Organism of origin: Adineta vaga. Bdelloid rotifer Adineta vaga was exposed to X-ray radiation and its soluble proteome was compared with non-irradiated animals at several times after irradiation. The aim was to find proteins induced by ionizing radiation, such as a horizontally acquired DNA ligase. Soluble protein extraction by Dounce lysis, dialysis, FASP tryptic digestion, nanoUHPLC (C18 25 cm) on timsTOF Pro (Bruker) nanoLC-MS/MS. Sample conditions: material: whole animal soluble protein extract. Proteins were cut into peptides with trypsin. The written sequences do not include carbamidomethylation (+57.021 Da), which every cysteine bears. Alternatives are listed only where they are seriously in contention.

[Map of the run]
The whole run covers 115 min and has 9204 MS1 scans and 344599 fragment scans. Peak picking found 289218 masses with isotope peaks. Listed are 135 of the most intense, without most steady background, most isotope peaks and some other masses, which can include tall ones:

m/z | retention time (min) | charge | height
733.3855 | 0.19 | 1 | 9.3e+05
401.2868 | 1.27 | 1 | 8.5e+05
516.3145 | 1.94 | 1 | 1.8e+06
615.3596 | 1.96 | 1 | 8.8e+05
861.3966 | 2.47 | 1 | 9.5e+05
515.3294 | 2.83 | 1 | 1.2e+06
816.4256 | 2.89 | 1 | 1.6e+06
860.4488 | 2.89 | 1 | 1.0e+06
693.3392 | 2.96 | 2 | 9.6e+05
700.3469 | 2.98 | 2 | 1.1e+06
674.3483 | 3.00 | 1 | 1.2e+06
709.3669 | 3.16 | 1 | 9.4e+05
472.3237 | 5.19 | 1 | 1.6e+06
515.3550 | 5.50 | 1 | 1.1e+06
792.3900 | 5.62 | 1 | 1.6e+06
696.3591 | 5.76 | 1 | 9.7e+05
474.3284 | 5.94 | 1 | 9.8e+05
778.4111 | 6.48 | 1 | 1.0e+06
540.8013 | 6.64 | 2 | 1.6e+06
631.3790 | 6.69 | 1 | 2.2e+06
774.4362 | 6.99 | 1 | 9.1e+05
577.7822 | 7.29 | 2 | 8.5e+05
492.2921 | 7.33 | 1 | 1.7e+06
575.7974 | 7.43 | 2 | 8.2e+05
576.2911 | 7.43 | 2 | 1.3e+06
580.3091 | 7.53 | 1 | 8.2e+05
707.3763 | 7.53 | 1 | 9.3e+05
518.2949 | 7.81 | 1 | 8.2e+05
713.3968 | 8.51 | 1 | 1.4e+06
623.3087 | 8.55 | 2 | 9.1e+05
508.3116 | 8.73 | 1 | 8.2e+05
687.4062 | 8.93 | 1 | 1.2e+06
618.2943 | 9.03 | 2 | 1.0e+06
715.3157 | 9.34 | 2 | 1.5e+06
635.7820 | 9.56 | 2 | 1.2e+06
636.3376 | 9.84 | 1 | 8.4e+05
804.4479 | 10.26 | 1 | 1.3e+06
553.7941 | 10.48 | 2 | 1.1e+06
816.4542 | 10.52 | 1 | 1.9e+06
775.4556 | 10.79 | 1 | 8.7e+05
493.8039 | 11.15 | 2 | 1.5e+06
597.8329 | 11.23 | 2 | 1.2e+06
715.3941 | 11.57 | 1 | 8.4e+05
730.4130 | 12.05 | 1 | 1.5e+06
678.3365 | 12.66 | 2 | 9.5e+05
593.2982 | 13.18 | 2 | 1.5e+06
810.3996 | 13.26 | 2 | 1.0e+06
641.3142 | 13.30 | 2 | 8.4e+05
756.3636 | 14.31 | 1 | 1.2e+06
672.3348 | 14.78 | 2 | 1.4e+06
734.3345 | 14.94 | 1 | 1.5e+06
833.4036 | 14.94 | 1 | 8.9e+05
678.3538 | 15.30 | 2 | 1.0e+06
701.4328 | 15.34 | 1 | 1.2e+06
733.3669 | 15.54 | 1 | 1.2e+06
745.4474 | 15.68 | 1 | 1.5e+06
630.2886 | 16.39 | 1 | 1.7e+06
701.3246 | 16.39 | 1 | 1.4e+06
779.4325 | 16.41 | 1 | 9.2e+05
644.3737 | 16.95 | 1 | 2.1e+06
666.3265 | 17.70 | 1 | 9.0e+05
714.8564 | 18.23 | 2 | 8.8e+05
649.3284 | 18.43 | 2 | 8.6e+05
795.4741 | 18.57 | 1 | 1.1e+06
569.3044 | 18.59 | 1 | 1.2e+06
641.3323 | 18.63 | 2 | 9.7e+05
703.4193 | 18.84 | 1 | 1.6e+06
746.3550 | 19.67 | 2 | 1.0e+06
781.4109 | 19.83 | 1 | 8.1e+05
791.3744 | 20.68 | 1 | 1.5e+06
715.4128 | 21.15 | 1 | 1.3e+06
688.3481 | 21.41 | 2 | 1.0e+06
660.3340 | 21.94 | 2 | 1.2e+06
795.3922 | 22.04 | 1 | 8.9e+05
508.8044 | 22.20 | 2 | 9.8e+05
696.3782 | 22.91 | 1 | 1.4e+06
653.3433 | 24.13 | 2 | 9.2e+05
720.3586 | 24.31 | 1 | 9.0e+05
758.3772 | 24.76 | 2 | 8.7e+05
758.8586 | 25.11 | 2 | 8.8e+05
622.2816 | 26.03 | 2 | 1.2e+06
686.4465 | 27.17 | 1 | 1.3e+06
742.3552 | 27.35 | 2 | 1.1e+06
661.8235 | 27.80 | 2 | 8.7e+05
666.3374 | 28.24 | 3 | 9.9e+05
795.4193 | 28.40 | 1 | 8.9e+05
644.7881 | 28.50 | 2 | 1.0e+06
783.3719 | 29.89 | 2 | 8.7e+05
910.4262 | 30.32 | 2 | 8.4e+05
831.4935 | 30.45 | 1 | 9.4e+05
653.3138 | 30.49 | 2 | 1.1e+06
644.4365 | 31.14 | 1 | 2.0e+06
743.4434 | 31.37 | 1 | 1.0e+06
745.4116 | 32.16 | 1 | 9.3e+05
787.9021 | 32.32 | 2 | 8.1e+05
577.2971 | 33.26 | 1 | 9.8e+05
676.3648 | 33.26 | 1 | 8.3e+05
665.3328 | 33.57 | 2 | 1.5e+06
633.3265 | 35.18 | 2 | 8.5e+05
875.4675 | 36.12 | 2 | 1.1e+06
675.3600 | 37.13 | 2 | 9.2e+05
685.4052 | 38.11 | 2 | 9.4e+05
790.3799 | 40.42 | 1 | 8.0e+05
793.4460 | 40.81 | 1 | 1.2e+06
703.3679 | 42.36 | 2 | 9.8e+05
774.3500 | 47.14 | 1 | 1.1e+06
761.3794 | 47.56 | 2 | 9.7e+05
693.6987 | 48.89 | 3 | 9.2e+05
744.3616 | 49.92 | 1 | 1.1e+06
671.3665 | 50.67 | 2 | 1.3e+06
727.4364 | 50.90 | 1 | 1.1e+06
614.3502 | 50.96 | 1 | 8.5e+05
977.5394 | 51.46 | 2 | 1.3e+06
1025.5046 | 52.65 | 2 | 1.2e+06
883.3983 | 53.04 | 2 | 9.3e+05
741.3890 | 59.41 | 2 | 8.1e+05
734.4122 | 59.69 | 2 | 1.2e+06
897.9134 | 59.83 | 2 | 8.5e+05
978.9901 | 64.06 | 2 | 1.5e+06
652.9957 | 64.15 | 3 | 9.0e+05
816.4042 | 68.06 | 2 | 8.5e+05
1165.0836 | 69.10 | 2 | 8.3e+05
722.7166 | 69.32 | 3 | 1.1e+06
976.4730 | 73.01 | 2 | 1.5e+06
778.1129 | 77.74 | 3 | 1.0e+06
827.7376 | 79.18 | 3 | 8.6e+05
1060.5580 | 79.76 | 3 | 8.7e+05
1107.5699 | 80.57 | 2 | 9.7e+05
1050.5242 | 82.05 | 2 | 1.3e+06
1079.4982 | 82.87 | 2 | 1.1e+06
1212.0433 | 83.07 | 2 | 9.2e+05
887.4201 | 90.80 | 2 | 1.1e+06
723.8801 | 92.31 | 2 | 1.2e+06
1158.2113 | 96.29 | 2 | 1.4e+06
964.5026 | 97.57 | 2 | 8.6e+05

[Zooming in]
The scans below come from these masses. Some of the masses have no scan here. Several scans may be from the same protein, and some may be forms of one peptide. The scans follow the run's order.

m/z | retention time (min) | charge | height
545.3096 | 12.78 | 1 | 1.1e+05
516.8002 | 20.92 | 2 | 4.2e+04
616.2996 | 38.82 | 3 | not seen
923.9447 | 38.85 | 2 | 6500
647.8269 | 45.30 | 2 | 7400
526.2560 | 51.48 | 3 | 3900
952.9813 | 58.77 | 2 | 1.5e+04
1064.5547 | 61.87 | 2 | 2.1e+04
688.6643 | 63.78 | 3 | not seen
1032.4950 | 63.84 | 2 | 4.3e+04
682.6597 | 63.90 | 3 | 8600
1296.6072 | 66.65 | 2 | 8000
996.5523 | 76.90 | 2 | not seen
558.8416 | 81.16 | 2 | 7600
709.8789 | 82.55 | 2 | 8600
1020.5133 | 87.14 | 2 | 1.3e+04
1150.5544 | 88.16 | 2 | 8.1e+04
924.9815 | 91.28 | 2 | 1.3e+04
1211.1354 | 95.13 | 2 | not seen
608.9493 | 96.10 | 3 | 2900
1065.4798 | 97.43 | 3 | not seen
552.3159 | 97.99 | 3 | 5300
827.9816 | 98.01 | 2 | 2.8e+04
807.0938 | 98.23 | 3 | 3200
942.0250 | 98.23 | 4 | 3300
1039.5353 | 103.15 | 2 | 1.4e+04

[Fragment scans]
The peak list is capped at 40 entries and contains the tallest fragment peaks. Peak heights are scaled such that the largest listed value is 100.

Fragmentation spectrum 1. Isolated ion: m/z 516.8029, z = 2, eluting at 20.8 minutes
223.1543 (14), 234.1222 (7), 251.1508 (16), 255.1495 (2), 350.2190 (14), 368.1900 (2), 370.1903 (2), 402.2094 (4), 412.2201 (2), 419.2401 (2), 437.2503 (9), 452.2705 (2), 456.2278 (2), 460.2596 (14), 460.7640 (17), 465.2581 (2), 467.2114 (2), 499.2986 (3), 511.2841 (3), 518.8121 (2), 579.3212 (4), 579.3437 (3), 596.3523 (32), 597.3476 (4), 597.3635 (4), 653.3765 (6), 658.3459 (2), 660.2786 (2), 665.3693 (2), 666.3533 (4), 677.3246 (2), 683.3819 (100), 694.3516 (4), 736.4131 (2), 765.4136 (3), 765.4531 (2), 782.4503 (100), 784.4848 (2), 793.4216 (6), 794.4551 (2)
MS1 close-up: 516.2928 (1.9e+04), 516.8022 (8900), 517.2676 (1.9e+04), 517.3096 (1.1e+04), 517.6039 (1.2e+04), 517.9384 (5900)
Assignments: 223.15 = a2+, 251.15 = b2+, 350.22 = b3+, 412.22 = internal SPLN, 419.24 = b4-H2O+, 437.25 = b4+, 460.26 = y8++, 499.30 = y4+, 579.32 = y5-NH3+, 596.35 = y5+, 665.37 = y6-H2O+, 666.35 = y6-NH3+, 683.38 = y6+, 782.45 = y7+
Ranking:
* LHVSPLNPR [0.99]
From: RRM domain-containing protein (IZO911_LOCUS27911, A0A814VQZ4, Adineta steineri)

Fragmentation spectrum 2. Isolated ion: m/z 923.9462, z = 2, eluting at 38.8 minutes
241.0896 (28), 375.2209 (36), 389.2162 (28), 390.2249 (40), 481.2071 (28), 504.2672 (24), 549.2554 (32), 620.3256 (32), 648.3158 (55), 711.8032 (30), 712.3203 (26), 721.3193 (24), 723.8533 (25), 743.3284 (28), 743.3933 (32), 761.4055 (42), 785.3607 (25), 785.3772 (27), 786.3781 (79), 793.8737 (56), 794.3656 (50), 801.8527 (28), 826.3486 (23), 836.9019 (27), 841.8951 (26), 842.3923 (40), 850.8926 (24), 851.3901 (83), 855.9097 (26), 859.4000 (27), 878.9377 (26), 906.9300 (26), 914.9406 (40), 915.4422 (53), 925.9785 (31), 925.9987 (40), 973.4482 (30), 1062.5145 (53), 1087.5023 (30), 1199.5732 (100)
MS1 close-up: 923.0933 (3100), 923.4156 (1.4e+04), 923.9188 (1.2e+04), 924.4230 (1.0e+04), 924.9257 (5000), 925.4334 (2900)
Assignments: 375.22 = y3+, 389.22 = b3+, 504.27 = y4+, 549.26 = b4+, 620.33 = a5+, 648.32 = b5+, 721.32 = y11-NH3++, 743.39 = y6-H2O+, 761.41 = y6+, 785.36 = y12-NH3++, 785.38 = b6+, 793.87 = y12++, 841.90 = b13-H2O++, 842.39 = b13-H2O++ M+1, 850.89 = b13++, 859.40 = y7-NH3+, 914.94 = p-H2O++, 915.44 = p-NH3++, 1062.51 = y8+, 1199.57 = y9+
Ranking:
* FLQCVHWDKEEEVK [0.99]
From: phosphatidylinositol 3-kinase (XAT740_LOCUS19517, A0A814QRW1, Adineta ricciae)

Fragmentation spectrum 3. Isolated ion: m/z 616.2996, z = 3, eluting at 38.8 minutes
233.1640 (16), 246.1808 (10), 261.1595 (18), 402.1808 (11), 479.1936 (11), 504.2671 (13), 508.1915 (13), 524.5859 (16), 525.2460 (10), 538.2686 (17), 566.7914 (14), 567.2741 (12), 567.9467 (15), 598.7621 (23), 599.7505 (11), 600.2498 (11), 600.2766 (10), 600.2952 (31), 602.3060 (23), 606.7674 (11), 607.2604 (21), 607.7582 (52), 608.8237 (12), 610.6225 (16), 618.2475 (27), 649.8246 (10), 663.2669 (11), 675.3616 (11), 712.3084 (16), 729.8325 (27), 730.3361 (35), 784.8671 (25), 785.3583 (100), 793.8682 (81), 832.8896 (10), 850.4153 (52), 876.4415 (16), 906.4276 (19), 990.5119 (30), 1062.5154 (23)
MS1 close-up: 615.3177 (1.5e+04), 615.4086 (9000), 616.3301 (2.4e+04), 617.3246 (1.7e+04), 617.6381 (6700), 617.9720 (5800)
The same neutral mass as scan 2, at another charge and at about the same time. The peaks in common include scan 2's y4+, y8+ and y12++.
Assignments: 233.16 = a2+, 246.18 = y2+, 261.16 = b2+, 402.18 = internal LQC, 504.27 = y4+, 567.27 = y13+++, 600.30 = y9++, 610.62 = p-NH3+++, 649.82 = y10++, 729.83 = y11++, 730.34 = y11++ M+1, 784.87 = y12-H2O++, 785.36 = y12-NH3++, 793.87 = y12++, 850.42 = y13++, 876.44 = y7+, 1062.52 = y8+
Ranking:
* FLQCVHWDKEEEVK [0.99]
From: phosphatidylinositol 3-kinase (XAT740_LOCUS19517, A0A814QRW1, Adineta ricciae)

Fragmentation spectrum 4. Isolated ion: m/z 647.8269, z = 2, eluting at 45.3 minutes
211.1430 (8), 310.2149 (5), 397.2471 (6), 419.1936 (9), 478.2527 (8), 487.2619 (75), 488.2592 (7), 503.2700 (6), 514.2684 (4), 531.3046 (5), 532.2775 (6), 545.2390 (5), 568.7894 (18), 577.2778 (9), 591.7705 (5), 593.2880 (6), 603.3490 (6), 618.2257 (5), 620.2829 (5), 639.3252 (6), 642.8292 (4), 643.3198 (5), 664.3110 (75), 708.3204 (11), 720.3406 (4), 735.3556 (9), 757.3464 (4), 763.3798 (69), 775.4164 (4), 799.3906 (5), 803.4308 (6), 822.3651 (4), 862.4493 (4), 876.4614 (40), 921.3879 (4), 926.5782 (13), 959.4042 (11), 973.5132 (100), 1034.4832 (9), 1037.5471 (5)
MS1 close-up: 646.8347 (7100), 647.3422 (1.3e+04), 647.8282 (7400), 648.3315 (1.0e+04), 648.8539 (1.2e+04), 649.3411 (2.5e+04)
Assignments: 419.19 = b4+, 478.25 = y8-H2O++, 487.26 = y8++, 568.79 = y9++, 775.42 = y6+, 876.46 = y7+, 973.51 = y8+, 1034.48 = b9+
Ranking:
* ASYPTHTYLNK [0.80]
* something else [0.20]
From: Uncharacterized protein (JYZ213_LOCUS13146, A0A819J7D5, Adineta steineri), if the peptide is right

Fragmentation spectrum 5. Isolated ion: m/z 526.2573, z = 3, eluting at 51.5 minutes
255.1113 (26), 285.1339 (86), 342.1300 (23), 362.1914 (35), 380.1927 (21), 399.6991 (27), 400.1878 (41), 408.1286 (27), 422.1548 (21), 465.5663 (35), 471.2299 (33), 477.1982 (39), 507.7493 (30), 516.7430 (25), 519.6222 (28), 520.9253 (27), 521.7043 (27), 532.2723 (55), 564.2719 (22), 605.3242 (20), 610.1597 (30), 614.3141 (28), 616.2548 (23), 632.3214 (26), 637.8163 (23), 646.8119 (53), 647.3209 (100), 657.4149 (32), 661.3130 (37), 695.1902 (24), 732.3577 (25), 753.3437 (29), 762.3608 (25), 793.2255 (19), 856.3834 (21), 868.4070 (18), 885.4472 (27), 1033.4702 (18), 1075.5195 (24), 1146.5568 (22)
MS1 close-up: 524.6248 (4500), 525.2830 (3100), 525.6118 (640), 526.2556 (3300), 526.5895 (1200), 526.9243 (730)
Assignments: 285.13 = b2+, 380.19 = internal HEL, 516.74 = y8++, 532.27 = y4+, 564.27 = y9-H2O++, 637.82 = y10-H2O++, 646.81 = y10++, 661.31 = y5+
Ranking:
* FHFIFSHELEDR [0.75]
* something else [0.25]
From: a variant or close relative of phosphatidylinositol 3-kinase (XAT740_LOCUS19517, A0A814QRW1, Adineta ricciae), if the peptide is right

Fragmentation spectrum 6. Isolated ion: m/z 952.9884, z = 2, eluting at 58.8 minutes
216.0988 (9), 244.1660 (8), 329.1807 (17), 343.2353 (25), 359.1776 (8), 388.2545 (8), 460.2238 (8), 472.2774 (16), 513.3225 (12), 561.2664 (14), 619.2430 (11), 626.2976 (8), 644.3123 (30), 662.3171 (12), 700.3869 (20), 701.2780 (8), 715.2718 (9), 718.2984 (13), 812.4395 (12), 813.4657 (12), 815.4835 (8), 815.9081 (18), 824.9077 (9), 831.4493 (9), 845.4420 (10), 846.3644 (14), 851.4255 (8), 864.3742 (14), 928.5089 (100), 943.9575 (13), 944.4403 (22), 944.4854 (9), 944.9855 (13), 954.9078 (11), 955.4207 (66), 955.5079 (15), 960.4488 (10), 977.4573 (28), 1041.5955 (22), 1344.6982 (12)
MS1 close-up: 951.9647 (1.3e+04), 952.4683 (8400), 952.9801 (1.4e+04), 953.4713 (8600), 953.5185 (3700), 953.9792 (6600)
Assignments: 388.25 = y3+, 561.27 = b5+, 644.31 = b6-H2O+, 662.32 = b6+, 831.45 = y7+, 846.36 = b8-H2O+, 864.37 = b8+, 928.51 = y8+, 977.46 = b9+, 1041.60 = y9+, 1344.70 = y12+
Ranking:
* SNIM(+15.99)VTSDIPSNELLQK [0.90]
From: Kinesin-like protein unc-104 (XAT740_LOCUS18983, A0A814PZT1, Adineta ricciae)

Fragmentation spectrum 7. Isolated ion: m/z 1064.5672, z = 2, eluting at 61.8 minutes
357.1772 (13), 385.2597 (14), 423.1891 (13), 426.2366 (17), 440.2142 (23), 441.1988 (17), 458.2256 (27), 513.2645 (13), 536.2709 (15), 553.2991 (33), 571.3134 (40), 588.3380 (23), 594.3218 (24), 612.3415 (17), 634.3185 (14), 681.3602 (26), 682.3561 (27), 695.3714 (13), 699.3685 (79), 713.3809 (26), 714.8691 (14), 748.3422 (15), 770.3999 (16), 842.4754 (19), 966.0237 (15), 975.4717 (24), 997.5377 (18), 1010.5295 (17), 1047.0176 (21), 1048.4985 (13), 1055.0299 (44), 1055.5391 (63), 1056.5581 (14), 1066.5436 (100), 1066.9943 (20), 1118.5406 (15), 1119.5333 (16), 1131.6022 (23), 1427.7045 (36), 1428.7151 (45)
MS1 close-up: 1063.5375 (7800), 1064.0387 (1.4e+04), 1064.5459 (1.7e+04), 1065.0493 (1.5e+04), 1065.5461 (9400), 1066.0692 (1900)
Assignments: none
Ranking: none found

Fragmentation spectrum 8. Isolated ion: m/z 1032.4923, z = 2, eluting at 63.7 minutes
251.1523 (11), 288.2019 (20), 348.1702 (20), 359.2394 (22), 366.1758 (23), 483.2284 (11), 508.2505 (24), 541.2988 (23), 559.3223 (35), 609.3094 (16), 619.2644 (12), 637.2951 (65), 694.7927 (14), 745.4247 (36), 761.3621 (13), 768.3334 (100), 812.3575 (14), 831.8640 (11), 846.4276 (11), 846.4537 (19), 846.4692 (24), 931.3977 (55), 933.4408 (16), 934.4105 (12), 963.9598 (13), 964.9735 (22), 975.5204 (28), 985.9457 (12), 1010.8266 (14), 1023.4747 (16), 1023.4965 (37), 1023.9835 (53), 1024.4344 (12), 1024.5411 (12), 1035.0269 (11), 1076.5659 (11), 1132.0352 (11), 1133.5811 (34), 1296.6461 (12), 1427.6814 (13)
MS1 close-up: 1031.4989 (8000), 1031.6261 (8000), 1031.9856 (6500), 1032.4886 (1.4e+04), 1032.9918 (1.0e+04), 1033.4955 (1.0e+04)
Assignments: 251.15 = b2+, 288.20 = y2+, 348.17 = b3-H2O+, 359.24 = y3+, 366.18 = b3+, 508.25 = b5+, 637.30 = b6+, 694.79 = b13-H2O++, 745.42 = y7+, 768.33 = b7+, 846.47 = y8+, 931.40 = b8+, 963.96 = y18++, 975.52 = y9+, 1023.47 = p-H2O++, 1023.98 = p-NH3++, 1076.57 = y10+, 1133.58 = y11+, 1296.65 = y12+, 1427.68 = y13+
Ranking:
* HLDAAEMYGTETSIGEALR [0.99]
From: NADP-dependent oxidoreductase domain-containing protein (OKA104_LOCUS28446, A0A819MBC3, Adineta steineri)

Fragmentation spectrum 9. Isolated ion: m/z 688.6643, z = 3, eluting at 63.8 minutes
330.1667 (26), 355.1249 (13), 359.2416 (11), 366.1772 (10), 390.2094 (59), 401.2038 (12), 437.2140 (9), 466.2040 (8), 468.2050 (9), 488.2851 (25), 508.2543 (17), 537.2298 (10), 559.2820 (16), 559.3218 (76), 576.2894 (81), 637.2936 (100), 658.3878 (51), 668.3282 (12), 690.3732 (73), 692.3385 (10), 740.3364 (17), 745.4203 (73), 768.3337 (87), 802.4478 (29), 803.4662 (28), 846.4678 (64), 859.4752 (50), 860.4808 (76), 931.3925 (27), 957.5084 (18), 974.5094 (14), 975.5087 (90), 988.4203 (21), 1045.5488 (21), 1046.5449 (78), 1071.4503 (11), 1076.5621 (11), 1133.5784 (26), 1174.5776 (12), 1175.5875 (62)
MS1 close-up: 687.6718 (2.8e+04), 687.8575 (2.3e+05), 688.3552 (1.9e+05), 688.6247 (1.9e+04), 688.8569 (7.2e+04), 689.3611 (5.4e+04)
The same neutral mass as scan 8, in a different charge state and at about the same time. Shared peaks include that scan's b7+, b8+, y3+, y7+, y8+, y9+, y10+ and y11+.
Assignments: 359.24 = y3+, 366.18 = b3+, 437.21 = b4+, 466.20 = b8++, 488.29 = y4+, 508.25 = b5+, 637.29 = b6+, 658.39 = y6+, 740.34 = a7+, 745.42 = y7+, 768.33 = b7+, 846.47 = y8+, 931.39 = b8+, 957.51 = y9-H2O+, 975.51 = y9+, 988.42 = b9+, 1071.45 = b10-H2O+, 1076.56 = y10+, 1133.58 = y11+
Ranking:
* HLDAAEMYGTETSIGEALR [0.99]
From: NADP-dependent oxidoreductase domain-containing protein (OKA104_LOCUS28446, A0A819MBC3, Adineta steineri)

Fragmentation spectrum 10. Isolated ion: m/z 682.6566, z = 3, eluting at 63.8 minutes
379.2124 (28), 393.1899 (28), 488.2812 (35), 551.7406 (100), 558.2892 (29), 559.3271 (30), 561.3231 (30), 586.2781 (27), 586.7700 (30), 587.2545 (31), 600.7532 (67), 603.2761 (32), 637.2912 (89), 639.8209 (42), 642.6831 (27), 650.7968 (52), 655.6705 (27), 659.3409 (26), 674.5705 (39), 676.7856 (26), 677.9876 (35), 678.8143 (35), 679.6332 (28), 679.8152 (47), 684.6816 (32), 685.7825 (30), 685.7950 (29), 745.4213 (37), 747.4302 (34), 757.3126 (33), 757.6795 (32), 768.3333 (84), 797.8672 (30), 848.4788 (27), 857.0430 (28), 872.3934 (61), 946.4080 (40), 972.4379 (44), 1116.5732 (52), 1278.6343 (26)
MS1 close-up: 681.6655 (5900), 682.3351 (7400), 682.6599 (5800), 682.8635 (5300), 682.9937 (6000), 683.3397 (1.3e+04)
Assignments: 488.28 = y4+, 558.29 = y11++, 600.75 = b11++, 637.29 = b6+, 639.82 = y12++, 685.78 = b13-H2O++, 745.42 = y7+, 768.33 = b7+, 1278.63 = y12+
Ranking:
* HLDAAEMYGT(-18.01)ETSIGEALR [0.20]
* HLDAAEMYGTE(-18.01)TSIGEALR [0.10]
* HLDAAEMYGTET(-18.01)SIGEALR [0.05]
* something else [0.65]
From: NADP-dependent oxidoreductase domain-containing protein (OKA104_LOCUS28446, A0A819MBC3, Adineta steineri), if the peptide is right

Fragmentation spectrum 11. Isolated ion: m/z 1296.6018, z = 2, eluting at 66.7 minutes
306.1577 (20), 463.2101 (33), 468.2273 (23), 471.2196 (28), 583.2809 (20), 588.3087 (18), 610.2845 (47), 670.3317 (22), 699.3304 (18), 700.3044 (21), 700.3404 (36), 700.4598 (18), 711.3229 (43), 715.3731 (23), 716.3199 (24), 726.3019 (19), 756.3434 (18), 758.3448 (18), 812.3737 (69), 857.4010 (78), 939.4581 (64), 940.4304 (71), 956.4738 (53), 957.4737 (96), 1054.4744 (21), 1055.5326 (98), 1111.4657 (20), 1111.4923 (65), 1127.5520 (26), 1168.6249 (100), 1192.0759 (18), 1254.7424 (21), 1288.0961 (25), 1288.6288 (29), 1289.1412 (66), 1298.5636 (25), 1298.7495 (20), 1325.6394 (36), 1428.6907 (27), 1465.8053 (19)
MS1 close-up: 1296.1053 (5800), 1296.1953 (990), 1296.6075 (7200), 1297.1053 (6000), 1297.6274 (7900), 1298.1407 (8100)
Assignments: none
Ranking: no peptide assigned

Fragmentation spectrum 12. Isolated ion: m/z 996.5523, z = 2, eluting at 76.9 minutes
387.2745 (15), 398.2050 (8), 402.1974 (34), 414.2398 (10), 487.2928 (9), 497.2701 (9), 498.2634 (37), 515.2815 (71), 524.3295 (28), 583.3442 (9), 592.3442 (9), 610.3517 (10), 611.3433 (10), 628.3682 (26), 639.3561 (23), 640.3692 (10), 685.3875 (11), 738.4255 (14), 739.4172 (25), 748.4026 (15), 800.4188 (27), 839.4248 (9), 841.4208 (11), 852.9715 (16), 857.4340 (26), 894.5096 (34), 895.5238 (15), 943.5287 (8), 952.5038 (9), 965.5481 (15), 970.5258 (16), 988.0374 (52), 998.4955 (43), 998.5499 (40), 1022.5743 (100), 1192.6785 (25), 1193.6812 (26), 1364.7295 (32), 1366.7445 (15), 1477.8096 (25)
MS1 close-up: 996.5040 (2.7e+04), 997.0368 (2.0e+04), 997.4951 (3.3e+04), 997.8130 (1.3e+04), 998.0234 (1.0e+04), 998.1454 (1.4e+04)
Assignments: 387.27 = y3+, 402.20 = b4+, 497.27 = b5-H2O+, 515.28 = b5+, 524.33 = y4+, 610.35 = b6-H2O+, 611.34 = b6-NH3+, 628.37 = b6+, 639.36 = y5+, 685.39 = b7+, 738.43 = y6+, 800.42 = b8+, 839.42 = b9-H2O+, 852.97 = y17++, 857.43 = b9+, 894.51 = y8+, 952.50 = b10-H2O+, 965.55 = y9+, 970.53 = b10+, 988.04 = p-NH3++, 1022.57 = y10+, 1192.68 = y12+, 1193.68 = y12+ M+1, 1364.73 = y14+, 1477.81 = y15+
Ranking:
* TSVNILGDGIGAGVVDHLVR [0.99]
From: Amino acid transporter (EDS130_LOCUS15614, A0A814HU98, Adineta ricciae)

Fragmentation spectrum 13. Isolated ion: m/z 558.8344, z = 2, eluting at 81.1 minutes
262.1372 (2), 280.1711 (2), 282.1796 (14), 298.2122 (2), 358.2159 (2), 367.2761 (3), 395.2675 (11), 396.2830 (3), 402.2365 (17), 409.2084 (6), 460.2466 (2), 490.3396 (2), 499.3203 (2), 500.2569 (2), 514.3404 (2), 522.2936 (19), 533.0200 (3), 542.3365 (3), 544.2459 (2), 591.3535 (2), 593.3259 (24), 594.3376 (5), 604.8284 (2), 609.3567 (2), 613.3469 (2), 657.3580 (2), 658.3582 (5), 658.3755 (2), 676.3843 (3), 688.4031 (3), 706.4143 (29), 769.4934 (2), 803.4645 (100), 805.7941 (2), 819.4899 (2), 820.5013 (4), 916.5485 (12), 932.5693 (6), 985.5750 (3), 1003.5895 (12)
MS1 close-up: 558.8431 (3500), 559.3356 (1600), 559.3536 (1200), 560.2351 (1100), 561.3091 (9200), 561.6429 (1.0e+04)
Assignments: 262.14 = y2+, 282.18 = internal PLA, 298.21 = internal LAI, 395.27 = internal IPLA, 402.24 = y7++, 409.21 = y3+, 522.29 = y4+, 542.34 = internal PLAIF, 593.33 = y5+, 657.36 = internal PLAIFD, 688.40 = y6-H2O+, 706.41 = y6+, 803.46 = y7+, 916.55 = y8+, 985.58 = y9-H2O+, 1003.59 = y9+
Ranking:
* LSIPLAIFDK [0.99]
From: Phorbol-ester/DAG-type domain-containing protein (EDS130_LOCUS14825, A0A814GQY6, Adineta ricciae)

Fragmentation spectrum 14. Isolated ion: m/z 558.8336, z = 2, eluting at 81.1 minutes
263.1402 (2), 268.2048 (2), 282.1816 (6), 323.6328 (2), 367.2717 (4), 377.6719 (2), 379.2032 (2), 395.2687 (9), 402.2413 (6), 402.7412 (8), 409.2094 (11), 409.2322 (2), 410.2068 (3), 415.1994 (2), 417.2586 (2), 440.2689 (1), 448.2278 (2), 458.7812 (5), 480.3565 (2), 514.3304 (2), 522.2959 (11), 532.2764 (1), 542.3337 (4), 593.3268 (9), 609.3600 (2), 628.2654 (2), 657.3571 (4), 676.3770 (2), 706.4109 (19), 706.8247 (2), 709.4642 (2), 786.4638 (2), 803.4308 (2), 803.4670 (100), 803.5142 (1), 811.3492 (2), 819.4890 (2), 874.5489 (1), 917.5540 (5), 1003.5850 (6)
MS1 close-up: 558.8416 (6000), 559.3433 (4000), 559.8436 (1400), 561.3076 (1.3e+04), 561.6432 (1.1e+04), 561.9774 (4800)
The same precursor as scan 13 and at about the same time. Recurring here: that scan's y3+, y4+, y5+, y6+, y7+, y7++ and y9+.
Assignments: 282.18 = internal PLA, 395.27 = internal IPLA, 402.24 = y7++, 409.21 = y3+, 458.78 = y8++, 522.30 = y4+, 542.33 = internal PLAIF, 593.33 = y5+, 706.41 = y6+, 803.47 = y7+, 1003.59 = y9+
Ranking:
* LSIPLAIFDK [0.99]
From: Phorbol-ester/DAG-type domain-containing protein (EDS130_LOCUS14825, A0A814GQY6, Adineta ricciae)

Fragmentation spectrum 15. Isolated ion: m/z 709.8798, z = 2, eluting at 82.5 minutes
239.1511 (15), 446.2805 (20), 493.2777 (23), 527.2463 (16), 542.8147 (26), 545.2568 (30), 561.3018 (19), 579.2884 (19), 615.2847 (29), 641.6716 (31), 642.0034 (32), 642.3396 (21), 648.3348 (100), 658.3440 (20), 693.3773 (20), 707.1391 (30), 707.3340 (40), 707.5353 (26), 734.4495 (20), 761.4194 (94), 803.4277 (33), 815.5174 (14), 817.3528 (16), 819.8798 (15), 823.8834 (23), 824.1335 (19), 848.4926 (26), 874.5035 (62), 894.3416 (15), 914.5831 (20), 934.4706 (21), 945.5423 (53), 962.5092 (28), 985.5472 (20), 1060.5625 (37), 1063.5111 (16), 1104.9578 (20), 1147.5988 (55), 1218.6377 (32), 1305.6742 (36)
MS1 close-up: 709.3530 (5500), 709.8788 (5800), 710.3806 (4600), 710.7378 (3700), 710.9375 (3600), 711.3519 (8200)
Assignments: none
Ranking: unassigned

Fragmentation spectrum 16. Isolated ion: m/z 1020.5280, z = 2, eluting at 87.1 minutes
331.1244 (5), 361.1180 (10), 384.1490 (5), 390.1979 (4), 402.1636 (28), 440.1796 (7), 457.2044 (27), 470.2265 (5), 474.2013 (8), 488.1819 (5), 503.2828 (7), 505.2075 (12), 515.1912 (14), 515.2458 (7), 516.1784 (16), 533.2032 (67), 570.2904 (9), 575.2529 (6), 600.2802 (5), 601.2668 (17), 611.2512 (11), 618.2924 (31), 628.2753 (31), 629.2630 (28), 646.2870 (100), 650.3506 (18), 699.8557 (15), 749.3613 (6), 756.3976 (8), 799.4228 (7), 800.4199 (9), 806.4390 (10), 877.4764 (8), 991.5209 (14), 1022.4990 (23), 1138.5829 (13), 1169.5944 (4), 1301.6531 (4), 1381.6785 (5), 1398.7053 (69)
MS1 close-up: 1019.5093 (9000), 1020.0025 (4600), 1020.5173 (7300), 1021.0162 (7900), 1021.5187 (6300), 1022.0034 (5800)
Assignments: 799.42 = y13++, 800.42 = b7+, 1169.59 = y9+
Ranking:
* VEVDPFIAFQQSLQYQK [0.60]
* something else [0.40]
From: GYF domain-containing protein (EDS130_LOCUS10321, A0A814AFR0, Adineta ricciae), if the peptide is right

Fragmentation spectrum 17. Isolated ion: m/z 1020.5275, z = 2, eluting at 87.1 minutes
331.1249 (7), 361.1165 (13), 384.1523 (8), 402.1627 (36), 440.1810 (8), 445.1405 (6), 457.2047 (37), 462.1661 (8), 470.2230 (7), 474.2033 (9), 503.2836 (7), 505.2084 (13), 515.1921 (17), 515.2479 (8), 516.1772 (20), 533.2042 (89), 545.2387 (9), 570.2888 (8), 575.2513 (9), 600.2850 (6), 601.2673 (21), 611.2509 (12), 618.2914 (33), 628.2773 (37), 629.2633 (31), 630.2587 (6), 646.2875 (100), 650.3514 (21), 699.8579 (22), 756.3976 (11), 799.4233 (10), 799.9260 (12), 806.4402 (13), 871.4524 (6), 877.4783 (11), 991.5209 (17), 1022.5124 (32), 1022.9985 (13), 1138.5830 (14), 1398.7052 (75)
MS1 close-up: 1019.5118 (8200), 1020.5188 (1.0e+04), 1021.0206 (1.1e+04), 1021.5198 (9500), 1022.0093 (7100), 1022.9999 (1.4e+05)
Assignments: 799.42 = y13++, 799.93 = y13++ M+1, 871.45 = b8+, 1022.51 = y8+
Ranking:
* VEVDPFIAFQQSLQYQK [0.55]
* something else [0.45]
From: GYF domain-containing protein (EDS130_LOCUS10321, A0A814AFR0, Adineta ricciae), if the peptide is right

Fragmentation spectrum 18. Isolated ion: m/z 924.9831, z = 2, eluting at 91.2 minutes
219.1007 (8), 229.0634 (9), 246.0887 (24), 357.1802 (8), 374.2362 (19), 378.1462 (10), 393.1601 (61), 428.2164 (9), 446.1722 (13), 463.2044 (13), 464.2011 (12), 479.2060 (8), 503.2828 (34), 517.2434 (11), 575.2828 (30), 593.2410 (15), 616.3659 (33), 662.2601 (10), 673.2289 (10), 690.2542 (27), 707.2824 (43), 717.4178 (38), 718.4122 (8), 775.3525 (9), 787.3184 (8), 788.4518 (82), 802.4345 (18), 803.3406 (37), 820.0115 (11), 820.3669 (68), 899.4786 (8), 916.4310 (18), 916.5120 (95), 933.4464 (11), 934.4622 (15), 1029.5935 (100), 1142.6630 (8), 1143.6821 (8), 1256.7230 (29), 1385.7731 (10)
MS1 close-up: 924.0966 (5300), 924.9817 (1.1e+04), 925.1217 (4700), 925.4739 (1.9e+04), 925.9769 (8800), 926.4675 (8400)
Assignments: 229.06 = b2-NH3+, 246.09 = b2+, 357.18 = internal ENI, 374.24 = y3+, 393.16 = b3+, 428.22 = internal AENI, 464.20 = b4+, 503.28 = y4+, 593.24 = b5+, 616.37 = y5+, 690.25 = b6-NH3+, 707.28 = b6+, 717.42 = y6+, 788.45 = y7+, 802.43 = y14++, 803.34 = b7-NH3+, 820.37 = b7+, 899.48 = y8-NH3+, 916.43 = b8-NH3+, 916.51 = y8+, 933.45 = b8+, 1029.59 = y9+, 1142.66 = y10+, 1256.72 = y11+, 1385.77 = y12+
Ranking:
* NMFAENIIQATLEQVK [0.99]
From: Amino acid transporter (EDS130_LOCUS15614, A0A814HU98, Adineta ricciae)

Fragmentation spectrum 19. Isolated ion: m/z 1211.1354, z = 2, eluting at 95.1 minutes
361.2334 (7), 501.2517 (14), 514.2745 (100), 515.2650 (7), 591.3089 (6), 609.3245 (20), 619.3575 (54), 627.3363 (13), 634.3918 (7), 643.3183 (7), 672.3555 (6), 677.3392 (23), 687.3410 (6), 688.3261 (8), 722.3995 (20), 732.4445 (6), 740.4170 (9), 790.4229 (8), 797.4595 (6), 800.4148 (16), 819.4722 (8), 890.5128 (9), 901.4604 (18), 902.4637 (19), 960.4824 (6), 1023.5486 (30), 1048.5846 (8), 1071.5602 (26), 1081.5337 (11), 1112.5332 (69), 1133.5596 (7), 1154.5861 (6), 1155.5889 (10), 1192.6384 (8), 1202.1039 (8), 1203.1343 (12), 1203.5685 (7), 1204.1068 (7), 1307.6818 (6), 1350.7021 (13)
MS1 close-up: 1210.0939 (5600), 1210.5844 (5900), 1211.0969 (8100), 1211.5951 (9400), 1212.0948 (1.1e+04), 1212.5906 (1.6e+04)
Assignments: 501.25 = b5+, 619.36 = y5+, 687.34 = b6+, 732.44 = y6+, 800.41 = b7+, 819.47 = y7+, 890.51 = y8+, 901.46 = b8+, 902.46 = b8+ M+1, 1048.58 = y10+, 1071.56 = b10+, 1192.64 = y12+, 1350.70 = y14+
Ranking:
* GMLQAWLTGIGTGSSAASLPVTFR [0.90]
From: Amino acid transporter (EDS130_LOCUS15614, A0A814HU98, Adineta ricciae)

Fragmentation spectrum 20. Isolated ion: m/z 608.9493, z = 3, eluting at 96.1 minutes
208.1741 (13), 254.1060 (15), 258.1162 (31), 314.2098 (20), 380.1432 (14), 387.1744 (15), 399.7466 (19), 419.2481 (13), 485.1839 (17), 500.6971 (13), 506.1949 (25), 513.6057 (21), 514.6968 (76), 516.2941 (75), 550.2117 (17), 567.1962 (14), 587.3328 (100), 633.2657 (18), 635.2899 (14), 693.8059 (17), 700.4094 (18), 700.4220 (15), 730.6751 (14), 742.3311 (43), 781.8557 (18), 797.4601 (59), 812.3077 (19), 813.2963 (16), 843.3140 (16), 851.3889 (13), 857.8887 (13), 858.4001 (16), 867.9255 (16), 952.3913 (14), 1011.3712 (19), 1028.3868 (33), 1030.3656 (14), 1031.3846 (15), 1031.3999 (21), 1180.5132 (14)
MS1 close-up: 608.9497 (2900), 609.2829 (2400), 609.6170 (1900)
Assignments: none
Ranking: no peptide assigned

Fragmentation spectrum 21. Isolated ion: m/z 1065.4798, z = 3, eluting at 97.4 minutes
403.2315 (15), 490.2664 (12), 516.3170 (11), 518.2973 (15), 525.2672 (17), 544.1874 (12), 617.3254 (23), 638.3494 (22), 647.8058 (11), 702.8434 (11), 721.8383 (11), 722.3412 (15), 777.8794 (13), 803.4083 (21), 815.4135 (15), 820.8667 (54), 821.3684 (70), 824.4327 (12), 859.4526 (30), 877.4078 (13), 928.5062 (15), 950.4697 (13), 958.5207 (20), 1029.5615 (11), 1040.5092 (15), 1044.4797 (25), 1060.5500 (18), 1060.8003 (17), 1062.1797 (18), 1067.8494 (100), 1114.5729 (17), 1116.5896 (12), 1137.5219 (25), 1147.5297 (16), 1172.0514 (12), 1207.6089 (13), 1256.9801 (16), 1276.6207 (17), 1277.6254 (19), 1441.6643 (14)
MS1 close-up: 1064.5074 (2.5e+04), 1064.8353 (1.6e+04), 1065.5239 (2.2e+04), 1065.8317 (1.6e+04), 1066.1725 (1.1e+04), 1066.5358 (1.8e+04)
Assignments: 518.30 = b4+, 544.19 = internal PDSED, 617.33 = y5+, 803.41 = y6+, 820.87 = y13++, 821.37 = y13++ M+1, 877.41 = y14++, 950.47 = y7+, 1147.53 = b10+, 1441.66 = b12+
Ranking:
* IYQIQAADDEFFLPDSEDFFWNDLQK [0.90]
From: FAD-binding PCMH-type domain-containing protein (IZO911_LOCUS28997, A0A814WXK0, Adineta steineri)

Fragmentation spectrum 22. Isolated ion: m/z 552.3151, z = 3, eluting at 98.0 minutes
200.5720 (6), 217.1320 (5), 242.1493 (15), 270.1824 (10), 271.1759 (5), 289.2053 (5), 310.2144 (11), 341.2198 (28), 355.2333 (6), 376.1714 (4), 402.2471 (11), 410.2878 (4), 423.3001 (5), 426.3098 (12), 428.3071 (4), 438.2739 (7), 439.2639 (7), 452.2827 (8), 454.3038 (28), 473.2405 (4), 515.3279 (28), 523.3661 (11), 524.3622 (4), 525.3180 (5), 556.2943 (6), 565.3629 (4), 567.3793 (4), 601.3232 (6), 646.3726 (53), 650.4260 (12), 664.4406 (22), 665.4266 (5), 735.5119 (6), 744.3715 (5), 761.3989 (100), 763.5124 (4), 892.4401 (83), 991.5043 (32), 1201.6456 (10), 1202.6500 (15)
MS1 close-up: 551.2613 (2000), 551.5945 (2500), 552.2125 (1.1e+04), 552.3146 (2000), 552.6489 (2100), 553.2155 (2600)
Assignments: 242.15 = internal IGA, 270.18 = b3+, 271.18 = y2-NH3+, 310.21 = internal PIV, 341.22 = b4+, 355.23 = internal IGAI, 402.25 = y3+, 423.30 = internal IPIV, 426.31 = a5+, 454.30 = b5+, 515.33 = y4+, 601.32 = y10++, 646.37 = y5+, 664.44 = b7+, 735.51 = a8+, 744.37 = y6-NH3+, 761.40 = y6+, 763.51 = b8+, 892.44 = y7+, 991.50 = y8+, 1201.65 = y10+, 1202.65 = y10+ M+1
Ranking:
* VIGAIPIVMDMLNIR [0.99]
From: FAD-binding PCMH-type domain-containing protein (IZO911_LOCUS28997, A0A814WXK0, Adineta steineri)

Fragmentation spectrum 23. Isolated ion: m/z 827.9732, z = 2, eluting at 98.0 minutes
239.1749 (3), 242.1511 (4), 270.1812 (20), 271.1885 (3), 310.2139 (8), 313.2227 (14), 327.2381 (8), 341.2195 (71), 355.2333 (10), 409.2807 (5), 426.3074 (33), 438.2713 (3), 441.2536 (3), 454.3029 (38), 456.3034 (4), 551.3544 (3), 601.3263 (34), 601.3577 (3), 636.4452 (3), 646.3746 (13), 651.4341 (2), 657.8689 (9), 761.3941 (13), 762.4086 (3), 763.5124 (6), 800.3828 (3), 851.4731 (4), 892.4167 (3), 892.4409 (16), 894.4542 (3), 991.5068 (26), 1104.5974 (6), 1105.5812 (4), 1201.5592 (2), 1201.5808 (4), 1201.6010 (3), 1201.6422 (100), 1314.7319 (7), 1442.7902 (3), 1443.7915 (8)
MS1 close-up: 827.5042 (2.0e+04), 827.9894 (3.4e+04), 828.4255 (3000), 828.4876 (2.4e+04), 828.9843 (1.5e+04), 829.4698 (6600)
The same neutral mass as scan 22, at another charge and at about the same time. The peaks in common include scan 22's b5+, b8+, y5+, y6+, y7+, y8+, y10+ and y10++.
Assignments: 242.15 = internal IGA, 270.18 = b3+, 310.21 = internal PIV, 313.22 = a4+, 341.22 = b4+, 355.23 = internal IGAI, 426.31 = a5+, 441.25 = internal PIVM, 454.30 = b5+, 551.35 = b6+, 601.33 = y10++, 646.37 = y5+, 657.87 = y11++, 761.39 = y6+, 763.51 = b8+, 892.44 = y7+, 991.51 = y8+, 1104.60 = y9+, 1201.64 = y10+, 1314.73 = y11+, 1442.79 = y13+
Ranking:
* VIGAIPIVMDMLNIR [0.99]
From: FAD-binding PCMH-type domain-containing protein (IZO911_LOCUS28997, A0A814WXK0, Adineta steineri)

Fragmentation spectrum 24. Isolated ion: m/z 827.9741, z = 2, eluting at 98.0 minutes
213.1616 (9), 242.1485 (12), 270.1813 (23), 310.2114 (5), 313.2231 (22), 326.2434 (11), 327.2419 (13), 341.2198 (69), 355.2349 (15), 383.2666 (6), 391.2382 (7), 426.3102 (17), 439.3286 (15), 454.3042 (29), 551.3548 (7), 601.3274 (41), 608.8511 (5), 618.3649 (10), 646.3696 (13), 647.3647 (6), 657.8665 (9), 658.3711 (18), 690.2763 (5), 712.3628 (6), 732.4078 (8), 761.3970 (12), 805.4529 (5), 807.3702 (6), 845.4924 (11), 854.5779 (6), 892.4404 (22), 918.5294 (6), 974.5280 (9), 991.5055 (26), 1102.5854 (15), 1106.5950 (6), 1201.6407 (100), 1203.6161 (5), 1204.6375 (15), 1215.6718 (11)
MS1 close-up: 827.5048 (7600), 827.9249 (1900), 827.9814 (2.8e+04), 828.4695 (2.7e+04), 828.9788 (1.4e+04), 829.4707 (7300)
Same precursor as scan 23 and at about the same time. Recurring here: scan 23's b6+, y5+, y6+, y7+, y8+, y10+, y10++ and y11++.
Assignments: 213.16 = b2+, 242.15 = internal IGA, 270.18 = b3+, 310.21 = internal PIV, 313.22 = a4+, 341.22 = b4+, 355.23 = internal IGAI, 426.31 = a5+, 454.30 = b5+, 551.35 = b6+, 601.33 = y10++, 646.37 = y5+, 657.87 = y11++, 761.40 = y6+, 892.44 = y7+, 991.51 = y8+, 1201.64 = y10+
Ranking:
* VIGAIPIVMDMLNIR [0.99]
From: FAD-binding PCMH-type domain-containing protein (IZO911_LOCUS28997, A0A814WXK0, Adineta steineri)

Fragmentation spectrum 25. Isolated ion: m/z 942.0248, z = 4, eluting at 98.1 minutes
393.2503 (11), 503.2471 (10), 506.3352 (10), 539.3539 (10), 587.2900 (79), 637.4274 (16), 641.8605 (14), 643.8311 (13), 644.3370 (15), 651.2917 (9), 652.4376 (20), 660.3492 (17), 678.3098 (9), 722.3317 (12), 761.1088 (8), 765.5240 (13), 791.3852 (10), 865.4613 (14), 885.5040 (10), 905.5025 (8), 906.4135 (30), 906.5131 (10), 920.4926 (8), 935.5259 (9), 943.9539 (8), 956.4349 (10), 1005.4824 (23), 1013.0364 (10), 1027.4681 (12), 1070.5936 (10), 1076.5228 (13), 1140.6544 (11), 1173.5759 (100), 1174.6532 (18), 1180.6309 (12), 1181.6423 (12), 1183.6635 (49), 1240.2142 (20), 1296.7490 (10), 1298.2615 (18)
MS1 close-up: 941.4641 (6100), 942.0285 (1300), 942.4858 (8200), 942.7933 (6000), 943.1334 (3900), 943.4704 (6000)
Assignments: none
Ranking: none found

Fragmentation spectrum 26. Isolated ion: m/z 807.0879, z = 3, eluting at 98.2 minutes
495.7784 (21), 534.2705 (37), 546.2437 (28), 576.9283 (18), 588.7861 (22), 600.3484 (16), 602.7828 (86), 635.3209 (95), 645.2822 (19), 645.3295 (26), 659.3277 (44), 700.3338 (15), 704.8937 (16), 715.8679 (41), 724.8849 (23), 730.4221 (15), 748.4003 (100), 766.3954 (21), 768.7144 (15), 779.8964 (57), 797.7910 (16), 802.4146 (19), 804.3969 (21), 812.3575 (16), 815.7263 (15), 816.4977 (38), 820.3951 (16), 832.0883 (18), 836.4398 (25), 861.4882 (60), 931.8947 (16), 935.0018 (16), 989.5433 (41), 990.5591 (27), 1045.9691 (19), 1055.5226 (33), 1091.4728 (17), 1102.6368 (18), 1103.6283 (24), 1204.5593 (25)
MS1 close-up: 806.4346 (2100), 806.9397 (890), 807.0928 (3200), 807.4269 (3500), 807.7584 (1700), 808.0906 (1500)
Assignments: 534.27 = y4+, 546.24 = b9++, 602.78 = b10++, 635.32 = y5+, 659.33 = b11++, 715.87 = b12++, 748.40 = y6+, 779.90 = b13++, 836.44 = b14++, 861.49 = y7+, 935.00 = b16-NH3++, 989.54 = y8+, 1091.47 = b9+, 1102.64 = y9+, 1204.56 = b10+
Ranking:
* YGDDLRQDQLILQIITLMDR [0.90]
From: phosphatidylinositol 3-kinase (XAT740_LOCUS19517, A0A814QRW1, Adineta ricciae)

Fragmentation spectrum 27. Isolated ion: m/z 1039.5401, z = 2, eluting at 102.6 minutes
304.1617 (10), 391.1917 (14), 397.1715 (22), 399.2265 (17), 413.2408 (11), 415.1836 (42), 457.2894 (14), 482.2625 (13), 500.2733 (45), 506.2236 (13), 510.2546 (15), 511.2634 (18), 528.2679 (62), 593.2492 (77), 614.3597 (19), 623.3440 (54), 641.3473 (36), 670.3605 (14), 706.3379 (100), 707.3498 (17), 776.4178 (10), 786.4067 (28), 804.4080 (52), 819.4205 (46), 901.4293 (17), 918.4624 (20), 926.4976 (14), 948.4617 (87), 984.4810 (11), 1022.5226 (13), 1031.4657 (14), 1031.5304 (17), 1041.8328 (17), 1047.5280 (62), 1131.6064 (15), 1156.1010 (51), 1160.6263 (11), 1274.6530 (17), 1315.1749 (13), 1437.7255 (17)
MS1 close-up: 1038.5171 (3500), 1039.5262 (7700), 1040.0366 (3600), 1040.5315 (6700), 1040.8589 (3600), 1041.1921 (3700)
Assignments: 391.19 = y3+, 397.17 = b4-H2O+, 399.23 = internal LDGI, 415.18 = b4+, 500.27 = a5+, 506.22 = y4+, 510.25 = b5-H2O+, 528.27 = b5+, 593.25 = y5+, 623.34 = b6-H2O+, 641.35 = b6+, 706.34 = y6+, 776.42 = a7+, 786.41 = b7-H2O+, 804.41 = b7+, 819.42 = y7+, 901.43 = b8-NH3+, 918.46 = b8+, 948.46 = y8+, 1031.53 = b9+, 1047.53 = y9+, 1160.63 = y10+, 1274.65 = y11+, 1437.73 = y12+
Ranking:
* ELDGILYNLVEILSDDTR [0.99]
From: Phosphodiesterase (EDS130_LOCUS13297, A0A816CDK2, Adineta ricciae)

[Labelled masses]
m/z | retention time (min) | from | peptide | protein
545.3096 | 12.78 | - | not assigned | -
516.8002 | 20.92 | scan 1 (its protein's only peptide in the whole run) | LHVSPLNPR | RRM domain-containing protein (A0A814VQZ4) (rests on one peptide)
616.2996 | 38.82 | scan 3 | FLQCVHWDKEEEVK | phosphatidylinositol 3-kinase (A0A814QRW1)
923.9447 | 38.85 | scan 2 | FLQCVHWDKEEEVK | phosphatidylinositol 3-kinase (A0A814QRW1)
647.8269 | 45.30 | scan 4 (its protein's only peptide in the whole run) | ASYPTHTYLNK (uncertain) | Uncharacterized protein (A0A819J7D5), if the peptide is right (rests on one peptide)
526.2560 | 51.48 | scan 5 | FHFIFSHELEDR (uncertain) | a variant or close relative of phosphatidylinositol 3-kinase (A0A814QRW1), if the peptide is right
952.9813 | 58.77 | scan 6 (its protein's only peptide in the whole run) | SNIM(+15.99)VTSDIPSNELLQK | Kinesin-like protein unc-104 (A0A814PZT1) (rests on one peptide)
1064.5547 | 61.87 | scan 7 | not assigned | -
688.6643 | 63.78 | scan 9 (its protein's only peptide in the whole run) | HLDAAEMYGTETSIGEALR | NADP-dependent oxidoreductase domain-containing protein (A0A819MBC3) (rests on one peptide)
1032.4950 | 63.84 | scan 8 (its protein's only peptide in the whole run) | HLDAAEMYGTETSIGEALR | NADP-dependent oxidoreductase domain-containing protein (A0A819MBC3) (rests on one peptide)
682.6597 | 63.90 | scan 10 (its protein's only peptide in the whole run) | HLDAAEMYGT(-18.01)ETSIGEALR (only a guess) | NADP-dependent oxidoreductase domain-containing protein (A0A819MBC3), if the peptide is right (rests on one peptide)
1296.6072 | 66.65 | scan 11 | not assigned | -
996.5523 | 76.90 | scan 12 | TSVNILGDGIGAGVVDHLVR | Amino acid transporter (A0A814HU98)
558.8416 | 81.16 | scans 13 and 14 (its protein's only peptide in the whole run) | LSIPLAIFDK | Phorbol-ester/DAG-type domain-containing protein (A0A814GQY6) (rests on one peptide)
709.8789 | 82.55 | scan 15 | not assigned | -
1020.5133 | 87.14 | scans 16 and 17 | VEVDPFIAFQQSLQYQK (uncertain) | GYF domain-containing protein (A0A814AFR0), if the peptide is right
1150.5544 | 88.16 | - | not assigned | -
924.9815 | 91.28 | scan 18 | NMFAENIIQATLEQVK | Amino acid transporter (A0A814HU98)
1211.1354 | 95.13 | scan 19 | GMLQAWLTGIGTGSSAASLPVTFR | Amino acid transporter (A0A814HU98)
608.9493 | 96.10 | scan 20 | not assigned | -
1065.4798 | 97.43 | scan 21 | IYQIQAADDEFFLPDSEDFFWNDLQK | FAD-binding PCMH-type domain-containing protein (A0A814WXK0)
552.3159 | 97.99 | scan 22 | VIGAIPIVMDMLNIR | FAD-binding PCMH-type domain-containing protein (A0A814WXK0)
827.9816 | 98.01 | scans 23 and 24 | VIGAIPIVMDMLNIR | FAD-binding PCMH-type domain-containing protein (A0A814WXK0)
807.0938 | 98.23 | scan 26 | YGDDLRQDQLILQIITLMDR | phosphatidylinositol 3-kinase (A0A814QRW1)
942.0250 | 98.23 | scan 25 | not assigned | -
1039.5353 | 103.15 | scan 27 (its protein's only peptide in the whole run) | ELDGILYNLVEILSDDTR | Phosphodiesterase (A0A816CDK2) (rests on one peptide)

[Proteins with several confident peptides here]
- Scans 2, 3 and 26: 2 peptides of phosphatidylinositol 3-kinase (XAT740_LOCUS19517, A0A814QRW1, Adineta ricciae). These scans cover residues 377-390 and 666-685 of its 1581 residues. Scan 5 may belong here too.
- Scans 12, 18 and 19: 3 peptides of Amino acid transporter (EDS130_LOCUS15614, A0A814HU98, Adineta ricciae). These scans cover residues 684-699, 839-862 and 968-987 of its 1031 residues.
- Scans 21, 22, 23 and 24: 2 peptides of FAD-binding PCMH-type domain-containing protein (IZO911_LOCUS28997, A0A814WXK0, Adineta steineri). These scans cover residues 662-676 and 731-756 of its 934 residues.